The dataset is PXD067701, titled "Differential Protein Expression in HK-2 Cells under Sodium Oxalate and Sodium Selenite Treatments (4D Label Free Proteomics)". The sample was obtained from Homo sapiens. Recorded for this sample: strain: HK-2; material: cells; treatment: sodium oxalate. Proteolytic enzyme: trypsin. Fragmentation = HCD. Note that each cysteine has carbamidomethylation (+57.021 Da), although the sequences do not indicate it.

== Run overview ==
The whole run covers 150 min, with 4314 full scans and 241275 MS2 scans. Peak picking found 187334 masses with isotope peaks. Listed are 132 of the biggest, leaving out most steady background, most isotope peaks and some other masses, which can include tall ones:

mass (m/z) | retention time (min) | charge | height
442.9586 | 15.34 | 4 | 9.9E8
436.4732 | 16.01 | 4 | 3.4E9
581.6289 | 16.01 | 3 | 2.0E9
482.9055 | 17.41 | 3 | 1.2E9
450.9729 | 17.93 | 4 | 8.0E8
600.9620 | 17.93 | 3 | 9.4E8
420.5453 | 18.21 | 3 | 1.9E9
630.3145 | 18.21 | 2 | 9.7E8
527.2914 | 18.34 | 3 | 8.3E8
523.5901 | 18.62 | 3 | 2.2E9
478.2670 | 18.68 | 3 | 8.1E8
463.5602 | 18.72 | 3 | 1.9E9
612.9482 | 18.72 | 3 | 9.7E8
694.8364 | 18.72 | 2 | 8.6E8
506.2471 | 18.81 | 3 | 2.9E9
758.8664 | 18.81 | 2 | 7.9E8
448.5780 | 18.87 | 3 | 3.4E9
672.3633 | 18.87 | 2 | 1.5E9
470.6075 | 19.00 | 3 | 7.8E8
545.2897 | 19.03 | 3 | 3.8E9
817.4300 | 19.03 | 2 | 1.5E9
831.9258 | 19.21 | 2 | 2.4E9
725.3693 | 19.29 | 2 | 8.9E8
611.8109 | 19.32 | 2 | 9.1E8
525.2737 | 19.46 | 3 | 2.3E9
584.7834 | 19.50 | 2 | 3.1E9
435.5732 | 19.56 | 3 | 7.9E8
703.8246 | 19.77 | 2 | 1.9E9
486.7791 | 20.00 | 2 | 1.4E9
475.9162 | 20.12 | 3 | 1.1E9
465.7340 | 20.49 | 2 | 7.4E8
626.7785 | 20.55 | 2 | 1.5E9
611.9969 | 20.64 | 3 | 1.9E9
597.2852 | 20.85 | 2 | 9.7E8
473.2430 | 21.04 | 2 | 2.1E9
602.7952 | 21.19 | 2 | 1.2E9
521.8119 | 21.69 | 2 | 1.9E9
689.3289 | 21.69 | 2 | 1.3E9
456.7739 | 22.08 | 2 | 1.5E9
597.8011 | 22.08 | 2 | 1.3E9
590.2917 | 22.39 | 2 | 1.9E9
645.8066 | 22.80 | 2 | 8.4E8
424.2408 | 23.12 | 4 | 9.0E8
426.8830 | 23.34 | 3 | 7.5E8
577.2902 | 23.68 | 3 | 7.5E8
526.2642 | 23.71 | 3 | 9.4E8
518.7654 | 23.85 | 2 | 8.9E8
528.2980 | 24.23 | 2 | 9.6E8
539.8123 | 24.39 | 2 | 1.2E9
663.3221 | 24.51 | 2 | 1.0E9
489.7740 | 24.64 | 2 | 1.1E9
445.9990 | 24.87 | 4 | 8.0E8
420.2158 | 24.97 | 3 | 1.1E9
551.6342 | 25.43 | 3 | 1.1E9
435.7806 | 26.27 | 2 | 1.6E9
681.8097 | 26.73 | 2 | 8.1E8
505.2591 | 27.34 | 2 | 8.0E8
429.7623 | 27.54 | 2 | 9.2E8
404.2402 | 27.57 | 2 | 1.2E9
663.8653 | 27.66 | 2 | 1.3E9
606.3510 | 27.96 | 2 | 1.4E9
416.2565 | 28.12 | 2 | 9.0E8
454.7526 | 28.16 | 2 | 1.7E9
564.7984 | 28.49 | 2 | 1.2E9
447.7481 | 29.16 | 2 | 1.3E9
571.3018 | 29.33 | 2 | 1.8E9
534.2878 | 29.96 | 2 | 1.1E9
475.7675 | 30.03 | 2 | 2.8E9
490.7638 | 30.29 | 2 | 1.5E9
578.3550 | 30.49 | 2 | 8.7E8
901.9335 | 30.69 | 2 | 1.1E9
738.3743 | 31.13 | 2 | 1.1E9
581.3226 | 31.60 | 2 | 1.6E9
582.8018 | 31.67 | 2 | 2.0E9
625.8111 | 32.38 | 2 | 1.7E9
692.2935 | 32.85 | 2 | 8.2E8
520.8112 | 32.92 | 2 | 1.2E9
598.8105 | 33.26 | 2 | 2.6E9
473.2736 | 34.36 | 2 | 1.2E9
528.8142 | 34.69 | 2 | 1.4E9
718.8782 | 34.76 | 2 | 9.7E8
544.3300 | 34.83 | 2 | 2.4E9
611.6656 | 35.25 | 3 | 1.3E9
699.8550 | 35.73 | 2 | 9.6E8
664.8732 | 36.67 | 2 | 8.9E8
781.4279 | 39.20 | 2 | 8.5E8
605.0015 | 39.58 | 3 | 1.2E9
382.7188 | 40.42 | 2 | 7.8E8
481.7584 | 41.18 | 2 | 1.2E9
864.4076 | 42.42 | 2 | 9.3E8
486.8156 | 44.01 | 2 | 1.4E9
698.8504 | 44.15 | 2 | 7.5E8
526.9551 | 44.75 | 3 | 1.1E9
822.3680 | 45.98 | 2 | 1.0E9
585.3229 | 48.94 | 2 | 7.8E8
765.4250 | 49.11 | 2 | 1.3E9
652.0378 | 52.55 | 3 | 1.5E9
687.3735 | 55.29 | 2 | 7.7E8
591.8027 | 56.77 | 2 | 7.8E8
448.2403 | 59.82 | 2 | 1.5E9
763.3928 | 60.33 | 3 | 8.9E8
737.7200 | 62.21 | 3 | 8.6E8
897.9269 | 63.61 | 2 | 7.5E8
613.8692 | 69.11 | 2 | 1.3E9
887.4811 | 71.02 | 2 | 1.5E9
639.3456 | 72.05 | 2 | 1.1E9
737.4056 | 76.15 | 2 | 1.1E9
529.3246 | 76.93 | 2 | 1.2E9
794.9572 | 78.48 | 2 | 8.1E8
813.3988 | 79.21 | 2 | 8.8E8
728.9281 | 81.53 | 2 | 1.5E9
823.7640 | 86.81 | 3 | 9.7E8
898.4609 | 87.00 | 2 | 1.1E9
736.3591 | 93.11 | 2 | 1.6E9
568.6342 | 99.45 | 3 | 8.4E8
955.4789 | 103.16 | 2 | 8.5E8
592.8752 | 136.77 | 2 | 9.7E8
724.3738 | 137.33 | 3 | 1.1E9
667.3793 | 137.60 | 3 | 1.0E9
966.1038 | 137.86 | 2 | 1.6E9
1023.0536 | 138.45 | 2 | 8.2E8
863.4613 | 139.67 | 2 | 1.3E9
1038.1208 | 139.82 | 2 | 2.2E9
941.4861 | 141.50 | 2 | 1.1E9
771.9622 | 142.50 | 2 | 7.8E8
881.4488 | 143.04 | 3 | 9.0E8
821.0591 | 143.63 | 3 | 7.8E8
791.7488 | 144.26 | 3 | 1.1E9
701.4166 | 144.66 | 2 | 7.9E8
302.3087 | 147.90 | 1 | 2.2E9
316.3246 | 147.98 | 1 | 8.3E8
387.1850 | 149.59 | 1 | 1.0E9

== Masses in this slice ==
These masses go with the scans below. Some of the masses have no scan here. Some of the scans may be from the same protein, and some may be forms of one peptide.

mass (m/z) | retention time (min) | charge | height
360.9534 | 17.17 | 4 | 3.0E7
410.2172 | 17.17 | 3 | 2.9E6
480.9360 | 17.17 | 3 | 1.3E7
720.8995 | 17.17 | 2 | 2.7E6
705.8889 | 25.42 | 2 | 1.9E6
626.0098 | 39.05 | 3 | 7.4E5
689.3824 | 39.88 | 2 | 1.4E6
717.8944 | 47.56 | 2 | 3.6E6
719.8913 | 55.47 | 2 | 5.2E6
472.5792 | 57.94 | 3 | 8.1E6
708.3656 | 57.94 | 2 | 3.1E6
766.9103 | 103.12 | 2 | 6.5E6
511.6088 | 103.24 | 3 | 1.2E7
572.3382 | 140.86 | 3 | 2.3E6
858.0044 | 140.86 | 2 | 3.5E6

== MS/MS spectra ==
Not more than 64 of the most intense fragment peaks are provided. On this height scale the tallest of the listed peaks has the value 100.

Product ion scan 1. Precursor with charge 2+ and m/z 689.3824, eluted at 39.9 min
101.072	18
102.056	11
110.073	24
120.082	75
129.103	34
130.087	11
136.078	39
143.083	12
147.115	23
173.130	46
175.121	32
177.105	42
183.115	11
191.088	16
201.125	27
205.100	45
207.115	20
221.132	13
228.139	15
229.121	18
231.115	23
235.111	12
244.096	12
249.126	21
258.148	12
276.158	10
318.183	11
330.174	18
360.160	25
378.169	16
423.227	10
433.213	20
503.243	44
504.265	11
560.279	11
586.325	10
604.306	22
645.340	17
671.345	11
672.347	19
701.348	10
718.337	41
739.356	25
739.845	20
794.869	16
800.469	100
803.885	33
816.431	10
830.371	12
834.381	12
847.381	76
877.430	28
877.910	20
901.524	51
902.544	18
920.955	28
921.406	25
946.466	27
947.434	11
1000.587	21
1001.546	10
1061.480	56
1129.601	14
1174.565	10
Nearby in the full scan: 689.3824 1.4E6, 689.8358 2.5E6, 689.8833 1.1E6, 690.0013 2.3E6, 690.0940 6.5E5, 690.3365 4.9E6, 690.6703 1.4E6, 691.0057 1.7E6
Explained peaks: 102.056 immonium E | 120.082 immonium F | 175.121 y1 | 221.132 a2 | 231.115 b2-H2O | 249.126 b2 | 258.148 int(VTG) | 360.160 b3-H2O | 378.169 b3 | 560.279 b5-H2O | 800.469 y8 | 901.524 y9 | 1000.587 y10
Best match: FTEVTPVTGASLR
Chance of being right: 0.90
Source protein: Double-stranded RNA-specific adenosine deaminase (ADAR, P55265)

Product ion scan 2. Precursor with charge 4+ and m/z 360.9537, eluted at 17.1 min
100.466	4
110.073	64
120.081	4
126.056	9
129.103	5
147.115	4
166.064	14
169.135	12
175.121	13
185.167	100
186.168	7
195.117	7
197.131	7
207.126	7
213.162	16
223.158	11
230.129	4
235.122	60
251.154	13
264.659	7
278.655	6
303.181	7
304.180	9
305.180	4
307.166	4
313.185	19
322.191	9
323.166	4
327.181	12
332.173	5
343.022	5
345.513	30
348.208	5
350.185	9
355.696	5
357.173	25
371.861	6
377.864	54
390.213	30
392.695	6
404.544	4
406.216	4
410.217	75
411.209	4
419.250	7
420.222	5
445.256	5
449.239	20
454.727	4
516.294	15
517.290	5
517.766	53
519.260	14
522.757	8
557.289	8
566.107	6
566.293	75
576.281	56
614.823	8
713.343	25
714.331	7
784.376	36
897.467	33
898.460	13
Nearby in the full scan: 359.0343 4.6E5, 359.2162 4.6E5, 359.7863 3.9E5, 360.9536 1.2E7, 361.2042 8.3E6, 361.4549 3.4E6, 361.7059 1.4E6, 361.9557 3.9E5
Explained peaks: 110.073 immonium H | 169.135 int(VP-CO) | 175.121 y1 | 185.167 a2 | 186.168 a2 isotope | 195.117 int(PP) | 197.131 int(VP) | 207.126 int(PH-CO) | 213.162 b2 | 223.158 int(HL-CO) | 235.122 int(PH) | 251.154 int(HL) | 303.181 y3 | 322.191 int(HLA) | 332.173 int(PPH) | 345.513 y10+++ | 348.208 int(PHL) | 357.173 y7++ | 377.864 y11+++ | 390.213 y4 | 392.695 y8++ | 410.217 y12+++ | 449.239 y9++ | 517.290 b10-H2O++ | 517.766 y10++ | 519.260 y5 | 557.289 y11-H2O++ | 566.293 y11++ | 576.281 y6 | 614.823 y12++ | 713.343 y7 | 784.376 y8 | 897.467 y9
Best match: IVPPHLAHGESGAR
Chance of being right: 0.99
Source protein: Peptidyl-prolyl cis-trans isomerase FKBP10 (FKBP10, Q96AY3)

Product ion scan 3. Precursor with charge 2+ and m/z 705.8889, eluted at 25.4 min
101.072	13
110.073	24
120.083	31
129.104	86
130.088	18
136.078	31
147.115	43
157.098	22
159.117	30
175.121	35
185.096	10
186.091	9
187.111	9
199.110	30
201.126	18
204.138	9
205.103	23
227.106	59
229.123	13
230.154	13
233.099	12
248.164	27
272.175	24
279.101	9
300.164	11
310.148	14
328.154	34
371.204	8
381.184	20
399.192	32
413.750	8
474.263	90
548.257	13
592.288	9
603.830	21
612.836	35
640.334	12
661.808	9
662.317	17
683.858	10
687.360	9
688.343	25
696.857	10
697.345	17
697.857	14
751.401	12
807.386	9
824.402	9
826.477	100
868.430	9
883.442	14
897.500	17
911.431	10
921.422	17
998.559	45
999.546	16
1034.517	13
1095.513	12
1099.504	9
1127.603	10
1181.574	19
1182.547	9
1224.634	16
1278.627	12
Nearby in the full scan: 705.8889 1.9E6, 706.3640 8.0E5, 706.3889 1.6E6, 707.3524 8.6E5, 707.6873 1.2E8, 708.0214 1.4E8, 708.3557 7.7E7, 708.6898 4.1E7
Explained peaks: 129.104 y1-H2O | 130.088 y1-NH3 | 147.115 y1 | 159.117 a2 | 187.111 b2 | 230.154 y2-H2O | 248.164 y2 | 328.154 int(PET) | 399.192 int(PETA) | 413.750 y8++ | 474.263 y4 | 603.830 y12-H2O++ | 612.836 y12++ | 826.477 y8 | 897.500 y9 | 998.559 y10 | 1127.603 y11
Best match: SVPETAPAAIPETK
Chance of being right: 0.99
Source protein: Double-stranded RNA-specific adenosine deaminase (ADAR, P55265)

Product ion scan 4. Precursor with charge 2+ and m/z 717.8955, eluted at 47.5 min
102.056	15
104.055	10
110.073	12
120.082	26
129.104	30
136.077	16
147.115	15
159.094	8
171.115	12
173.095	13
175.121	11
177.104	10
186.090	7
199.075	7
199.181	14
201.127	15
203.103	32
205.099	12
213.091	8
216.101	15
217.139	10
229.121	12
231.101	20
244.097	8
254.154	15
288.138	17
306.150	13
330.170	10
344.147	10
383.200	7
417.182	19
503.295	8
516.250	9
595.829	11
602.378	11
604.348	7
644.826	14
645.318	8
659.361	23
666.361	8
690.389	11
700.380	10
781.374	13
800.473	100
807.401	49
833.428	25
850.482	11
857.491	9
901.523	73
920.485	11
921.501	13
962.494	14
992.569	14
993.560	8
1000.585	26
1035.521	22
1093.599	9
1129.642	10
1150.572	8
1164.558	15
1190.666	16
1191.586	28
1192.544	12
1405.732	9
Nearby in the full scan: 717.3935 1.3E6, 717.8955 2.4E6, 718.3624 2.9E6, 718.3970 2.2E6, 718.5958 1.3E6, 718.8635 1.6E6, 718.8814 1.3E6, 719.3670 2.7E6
Compared with scan 1, this peptide measures about 57.03 Da heavier. Shared peaks include scan 1's y1, y8, y9 and y10. Moved by the same mass: scan 1's b2 to 306.150 (b3 here).
Explained peaks: 102.056 immonium E | 120.082 immonium F | 175.121 y1 | 177.104 a2 | 205.099 b2 | 216.101 int(GAS) | 288.138 b3-H2O | 306.150 b3 | 330.170 int(TEV) | 417.182 b4-H2O | 503.295 y5 | 516.250 b5-H2O | 604.348 y6 | 800.473 y8 | 901.523 y9 | 1000.585 y10 | 1129.642 y11
Best match: GFTEVTPVTGASLR
Chance of being right: 0.99
Source protein: Double-stranded RNA-specific adenosine deaminase (ADAR, P55265)

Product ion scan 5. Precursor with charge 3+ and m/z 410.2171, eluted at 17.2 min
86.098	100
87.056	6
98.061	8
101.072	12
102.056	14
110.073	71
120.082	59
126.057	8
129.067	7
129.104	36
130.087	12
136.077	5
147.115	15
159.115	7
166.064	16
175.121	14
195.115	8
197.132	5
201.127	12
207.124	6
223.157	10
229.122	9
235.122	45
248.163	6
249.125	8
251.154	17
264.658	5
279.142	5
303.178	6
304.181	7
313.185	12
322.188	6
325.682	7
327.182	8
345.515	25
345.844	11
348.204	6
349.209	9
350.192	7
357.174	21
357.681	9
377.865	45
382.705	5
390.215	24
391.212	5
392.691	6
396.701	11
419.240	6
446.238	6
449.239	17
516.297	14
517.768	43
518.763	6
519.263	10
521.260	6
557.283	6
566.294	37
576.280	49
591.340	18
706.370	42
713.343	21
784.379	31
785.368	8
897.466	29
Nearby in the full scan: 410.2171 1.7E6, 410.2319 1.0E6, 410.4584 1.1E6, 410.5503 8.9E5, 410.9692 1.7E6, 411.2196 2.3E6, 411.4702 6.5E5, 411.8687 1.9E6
Against scan 2, this peptide measures about 212.16 Da lighter. The two peak together, so the shorter may have broken off the longer in the ion source. Shared peaks include that scan's y8, y8++, y9, y9++, y10++, y10+++, y11++ and y11+++.
Explained peaks: 86.098 immonium L/I | 101.072 int(GA-CO) | 102.056 immonium E | 110.073 immonium H | 129.067 int(GA) | 175.121 y1 | 195.115 b2 | 207.124 int(PH-CO) | 223.157 int(HL-CO) | 235.122 int(PH) | 251.154 int(HL) | 303.178 y3 | 304.181 a3 | 327.182 b6++ | 345.515 y10+++ | 357.174 y7++ | 377.865 y11+++ | 390.215 y4 | 392.691 y8++ | 449.239 y9++ | 516.297 b5 | 517.768 y10++ | 518.763 b11-H2O++ | 519.263 y5 | 557.283 y11-H2O++ | 566.294 y11++ | 576.280 y6 | 713.343 y7 | 784.379 y8 | 897.466 y9
Best match: PPHLAHGESGAR
Chance of being right: 0.99
Source protein: Peptidyl-prolyl cis-trans isomerase FKBP10 (FKBP10, Q96AY3)

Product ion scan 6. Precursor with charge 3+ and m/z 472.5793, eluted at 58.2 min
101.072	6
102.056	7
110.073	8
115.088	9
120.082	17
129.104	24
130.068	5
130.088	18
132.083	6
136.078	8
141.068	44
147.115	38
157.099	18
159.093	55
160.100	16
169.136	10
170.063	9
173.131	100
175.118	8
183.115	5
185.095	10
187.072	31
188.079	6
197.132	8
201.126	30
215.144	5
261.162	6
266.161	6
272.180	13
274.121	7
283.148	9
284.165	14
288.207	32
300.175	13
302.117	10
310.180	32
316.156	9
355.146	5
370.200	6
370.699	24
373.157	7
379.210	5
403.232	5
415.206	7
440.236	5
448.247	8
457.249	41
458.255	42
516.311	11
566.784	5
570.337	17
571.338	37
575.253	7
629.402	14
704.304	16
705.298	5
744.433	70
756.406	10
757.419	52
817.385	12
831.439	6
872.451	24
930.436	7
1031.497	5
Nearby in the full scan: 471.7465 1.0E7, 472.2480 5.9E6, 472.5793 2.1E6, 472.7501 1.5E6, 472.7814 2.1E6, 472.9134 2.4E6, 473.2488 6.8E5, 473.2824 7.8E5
Explained peaks: 102.056 immonium E | 110.073 immonium H | 129.104 y1-H2O | 130.088 y1-NH3 | 147.115 y1 | 157.099 a2 | 185.095 b2 | 284.165 b3 | 566.784 y9++ | 575.253 y4 | 704.304 y5 | 817.385 y6 | 1031.497 y8
Best match: SPVTTLLECMHK
Chance of being right: 0.90
Source protein: Double-stranded RNA-specific adenosine deaminase (ADAR, P55265)

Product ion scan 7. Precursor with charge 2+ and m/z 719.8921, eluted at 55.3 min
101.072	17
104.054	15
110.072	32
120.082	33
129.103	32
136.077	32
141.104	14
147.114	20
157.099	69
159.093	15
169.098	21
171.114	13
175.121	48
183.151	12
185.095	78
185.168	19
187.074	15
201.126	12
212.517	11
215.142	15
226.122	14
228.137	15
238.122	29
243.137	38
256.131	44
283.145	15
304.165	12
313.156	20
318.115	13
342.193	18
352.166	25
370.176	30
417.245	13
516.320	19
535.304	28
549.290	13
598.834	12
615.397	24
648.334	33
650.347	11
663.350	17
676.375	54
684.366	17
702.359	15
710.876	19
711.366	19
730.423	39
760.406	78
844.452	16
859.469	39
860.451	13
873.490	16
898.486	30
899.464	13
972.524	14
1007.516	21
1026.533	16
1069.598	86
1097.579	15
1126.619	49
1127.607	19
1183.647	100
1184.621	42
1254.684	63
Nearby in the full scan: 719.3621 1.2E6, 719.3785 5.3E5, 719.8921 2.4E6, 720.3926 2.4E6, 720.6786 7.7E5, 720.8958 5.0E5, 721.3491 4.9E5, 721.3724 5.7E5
Explained peaks: 141.104 int(PA-CO) | 157.099 a2 | 169.098 int(PA) | 175.121 y1 | 185.095 b2 | 215.142 int(LE-CO) | 226.122 int(PAG) | 228.137 a3 | 238.122 b3-H2O | 243.137 int(LE) | 256.131 b3 | 283.145 int(PAGG) | 304.165 y2 | 313.156 b4 | 352.166 b5-H2O | 370.176 b5 | 417.245 y3 | 516.320 y4 | 535.304 y9++ | 615.397 y5 | 676.375 y13++ | 710.876 precursor-H2O++ | 711.366 precursor-NH3++ | 730.423 y6 | 859.469 y7 | 1069.598 y9 | 1126.619 y10 | 1183.647 y11 | 1254.684 y12
Best match: SPAGGPLEDVVIER
Chance of being right: 0.99
Source protein: Peptidyl-prolyl cis-trans isomerase FKBP10 (FKBP10, Q96AY3)

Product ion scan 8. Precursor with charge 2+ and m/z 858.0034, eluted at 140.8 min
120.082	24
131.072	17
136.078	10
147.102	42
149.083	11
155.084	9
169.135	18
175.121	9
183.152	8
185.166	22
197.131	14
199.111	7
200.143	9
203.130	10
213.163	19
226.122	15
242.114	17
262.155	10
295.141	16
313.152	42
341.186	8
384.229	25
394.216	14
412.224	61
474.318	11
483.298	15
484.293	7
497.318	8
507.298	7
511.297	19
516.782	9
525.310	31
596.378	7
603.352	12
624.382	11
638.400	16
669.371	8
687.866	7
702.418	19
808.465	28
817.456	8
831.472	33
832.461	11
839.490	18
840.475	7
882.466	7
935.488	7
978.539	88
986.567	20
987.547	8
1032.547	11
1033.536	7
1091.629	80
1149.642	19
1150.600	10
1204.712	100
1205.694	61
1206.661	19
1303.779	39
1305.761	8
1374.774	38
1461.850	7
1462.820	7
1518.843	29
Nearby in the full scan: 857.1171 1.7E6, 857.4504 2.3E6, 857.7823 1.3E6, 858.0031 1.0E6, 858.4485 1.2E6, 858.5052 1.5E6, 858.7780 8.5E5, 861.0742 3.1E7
Explained peaks: 120.082 immonium F | 155.084 int(PG) | 169.135 a2 | 175.121 y1 | 185.166 int(VL-CO) | 197.131 b2 | 213.163 int(VL) | 262.155 y2 | 313.152 int(PGSA) | 341.186 b4 | 384.229 a5 | 394.216 b5-H2O | 412.224 b5 | 474.318 y4 | 483.298 a6 | 511.297 b6 | 525.310 int(PGSAVL) | 603.352 y5 | 624.382 b7 | 702.418 y6 | 808.465 y15++ | 831.472 y7 | 978.539 y8 | 1091.629 y9 | 1204.712 y10 | 1303.779 y11 | 1461.850 y13
Best match: VPGSAVLLFEVELVSR
Chance of being right: 0.99
Source protein: Peptidyl-prolyl cis-trans isomerase FKBP10 (FKBP10, Q96AY3)

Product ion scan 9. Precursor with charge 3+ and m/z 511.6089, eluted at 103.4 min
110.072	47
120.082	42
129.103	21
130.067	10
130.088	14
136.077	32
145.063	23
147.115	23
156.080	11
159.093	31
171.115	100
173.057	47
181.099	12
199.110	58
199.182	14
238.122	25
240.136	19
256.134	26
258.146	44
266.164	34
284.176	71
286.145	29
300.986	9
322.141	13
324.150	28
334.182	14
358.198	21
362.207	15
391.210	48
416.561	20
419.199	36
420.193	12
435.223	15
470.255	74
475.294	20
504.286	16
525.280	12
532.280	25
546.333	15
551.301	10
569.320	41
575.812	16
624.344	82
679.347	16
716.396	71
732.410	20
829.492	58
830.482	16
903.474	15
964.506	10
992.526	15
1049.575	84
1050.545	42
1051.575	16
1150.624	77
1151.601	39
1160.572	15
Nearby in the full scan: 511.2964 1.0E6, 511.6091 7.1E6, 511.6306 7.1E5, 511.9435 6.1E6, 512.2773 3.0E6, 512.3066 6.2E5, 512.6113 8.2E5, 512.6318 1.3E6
Explained peaks: 110.072 immonium H | 120.082 immonium F | 129.103 y1-H2O | 130.088 y1-NH3 | 136.077 immonium Y | 145.063 a2 | 147.115 y1 | 159.093 immonium W | 171.115 int(GL) | 173.057 b2 | 181.099 int(PT-H2O) | 199.110 int(PT) | 238.122 int(PTG-H2O) | 256.134 int(PTG) | 258.146 a3 | 266.164 y2-H2O | 284.176 y2 | 286.145 b3 | 322.141 int(TGY) | 324.150 int(WH) | 334.182 int(GYL) | 416.561 y10+++ | 419.199 int(PTGY) | 470.255 y3 | 525.280 y8++ | 532.280 int(PTGYL) | 569.320 y4 | 575.812 y9++ | 624.344 y10++ | 716.396 y5 | 829.492 y6 | 964.506 b9 | 992.526 y7 | 1049.575 y8 | 1150.624 y9
Best match: DGLPTGYLFVWHK
Chance of being right: 0.99
Source protein: Peptidyl-prolyl cis-trans isomerase FKBP10 (FKBP10, Q96AY3)

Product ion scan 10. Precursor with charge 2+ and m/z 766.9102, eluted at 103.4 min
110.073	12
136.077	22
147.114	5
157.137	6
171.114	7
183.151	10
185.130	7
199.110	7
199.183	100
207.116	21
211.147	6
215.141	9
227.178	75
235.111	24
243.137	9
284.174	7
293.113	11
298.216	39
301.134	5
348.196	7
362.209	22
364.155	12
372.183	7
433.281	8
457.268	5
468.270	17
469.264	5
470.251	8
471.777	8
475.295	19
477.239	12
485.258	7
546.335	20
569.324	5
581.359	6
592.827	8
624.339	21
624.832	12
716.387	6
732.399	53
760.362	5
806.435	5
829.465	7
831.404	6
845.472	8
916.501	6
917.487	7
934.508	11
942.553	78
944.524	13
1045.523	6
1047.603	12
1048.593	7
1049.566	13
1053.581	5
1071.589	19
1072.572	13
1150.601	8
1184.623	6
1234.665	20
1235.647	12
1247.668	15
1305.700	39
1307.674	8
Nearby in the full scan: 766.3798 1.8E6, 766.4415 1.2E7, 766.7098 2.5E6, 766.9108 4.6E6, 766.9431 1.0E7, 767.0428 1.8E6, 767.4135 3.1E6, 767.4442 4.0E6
The same neutral mass as scan 9, in a different charge state and at about the same time. The peaks in common include that scan's y1, y2, y3, y4, y5, y8, y9 and y10++.
Explained peaks: 110.073 immonium H | 136.077 immonium Y | 147.114 y1 | 284.174 y2 | 470.251 y3 | 569.324 y4 | 624.339 y10++ | 716.387 y5 | 829.465 y6 | 1045.523 b10-H2O | 1049.566 y8 | 1150.601 y9 | 1247.668 y10
Best match: DGLPTGYLFVWHK
Chance of being right: 0.90
Source protein: Peptidyl-prolyl cis-trans isomerase FKBP10 (FKBP10, Q96AY3)

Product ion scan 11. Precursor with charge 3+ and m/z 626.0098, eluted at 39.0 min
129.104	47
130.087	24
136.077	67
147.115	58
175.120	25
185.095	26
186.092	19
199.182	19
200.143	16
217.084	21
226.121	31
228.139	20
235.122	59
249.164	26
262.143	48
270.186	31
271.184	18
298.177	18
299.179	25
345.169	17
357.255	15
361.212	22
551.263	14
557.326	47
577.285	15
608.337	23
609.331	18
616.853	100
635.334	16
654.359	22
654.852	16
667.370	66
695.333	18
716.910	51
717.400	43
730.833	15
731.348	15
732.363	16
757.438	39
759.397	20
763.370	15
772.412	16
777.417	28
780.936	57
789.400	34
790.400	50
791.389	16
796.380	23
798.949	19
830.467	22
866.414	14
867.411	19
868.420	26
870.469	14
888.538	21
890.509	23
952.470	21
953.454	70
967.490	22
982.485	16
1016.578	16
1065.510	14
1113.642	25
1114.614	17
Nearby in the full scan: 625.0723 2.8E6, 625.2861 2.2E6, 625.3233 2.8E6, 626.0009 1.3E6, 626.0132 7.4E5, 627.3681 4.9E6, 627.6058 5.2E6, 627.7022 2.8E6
Explained peaks: 175.120 y1 | 217.084 b2 | 557.326 b10++ | 654.359 b12++ | 667.370 y11++ | 716.910 y12++ | 731.348 b7 | 763.370 y6 | 772.412 y13-NH3++ | 780.936 y13++ | 830.467 y14++ | 1113.642 b10
Best match: DTVQVSTLLRPPHCPR
Chance of being right: 0.80
Other contenders: something unlisted [0.20]
Source protein: Peptidyl-prolyl cis-trans isomerase FKBP10 (FKBP10, Q96AY3), if the peptide is right

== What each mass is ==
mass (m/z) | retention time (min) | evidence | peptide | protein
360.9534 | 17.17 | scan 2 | IVPPHLAHGESGAR | FKBP10
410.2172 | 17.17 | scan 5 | PPHLAHGESGAR | FKBP10
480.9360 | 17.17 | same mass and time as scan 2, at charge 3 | IVPPHLAHGESGAR | FKBP10
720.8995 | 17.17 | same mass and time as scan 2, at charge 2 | IVPPHLAHGESGAR | FKBP10
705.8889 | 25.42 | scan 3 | SVPETAPAAIPETK | ADAR
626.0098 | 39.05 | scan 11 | DTVQVSTLLRPPHCPR (uncertain) | FKBP10, if the peptide is right
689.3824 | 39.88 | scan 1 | FTEVTPVTGASLR | ADAR
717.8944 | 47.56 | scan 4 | GFTEVTPVTGASLR | ADAR
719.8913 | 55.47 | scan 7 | SPAGGPLEDVVIER | FKBP10
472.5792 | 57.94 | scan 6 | SPVTTLLECMHK | ADAR
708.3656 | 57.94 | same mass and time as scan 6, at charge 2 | SPVTTLLECMHK | ADAR
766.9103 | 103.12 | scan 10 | DGLPTGYLFVWHK | FKBP10
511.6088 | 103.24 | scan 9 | DGLPTGYLFVWHK | FKBP10
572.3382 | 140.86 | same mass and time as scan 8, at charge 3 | VPGSAVLLFEVELVSR | FKBP10
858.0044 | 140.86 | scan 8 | VPGSAVLLFEVELVSR | FKBP10

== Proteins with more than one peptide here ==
- Scans 1, 3, 4 and 6: 4 peptides of Double-stranded RNA-specific adenosine deaminase (ADAR, P55265). These scans cover residues 371-384, 614-625 and 803-816 of its 1226 residues.
- Scans 2, 5, 7, 8, 9 and 10: 5 peptides of Peptidyl-prolyl cis-trans isomerase FKBP10 (FKBP10, Q96AY3). These scans cover residues 35-48, 455-468, 470-485 and 487-499 of its 582 residues. Scan 11 may belong here too.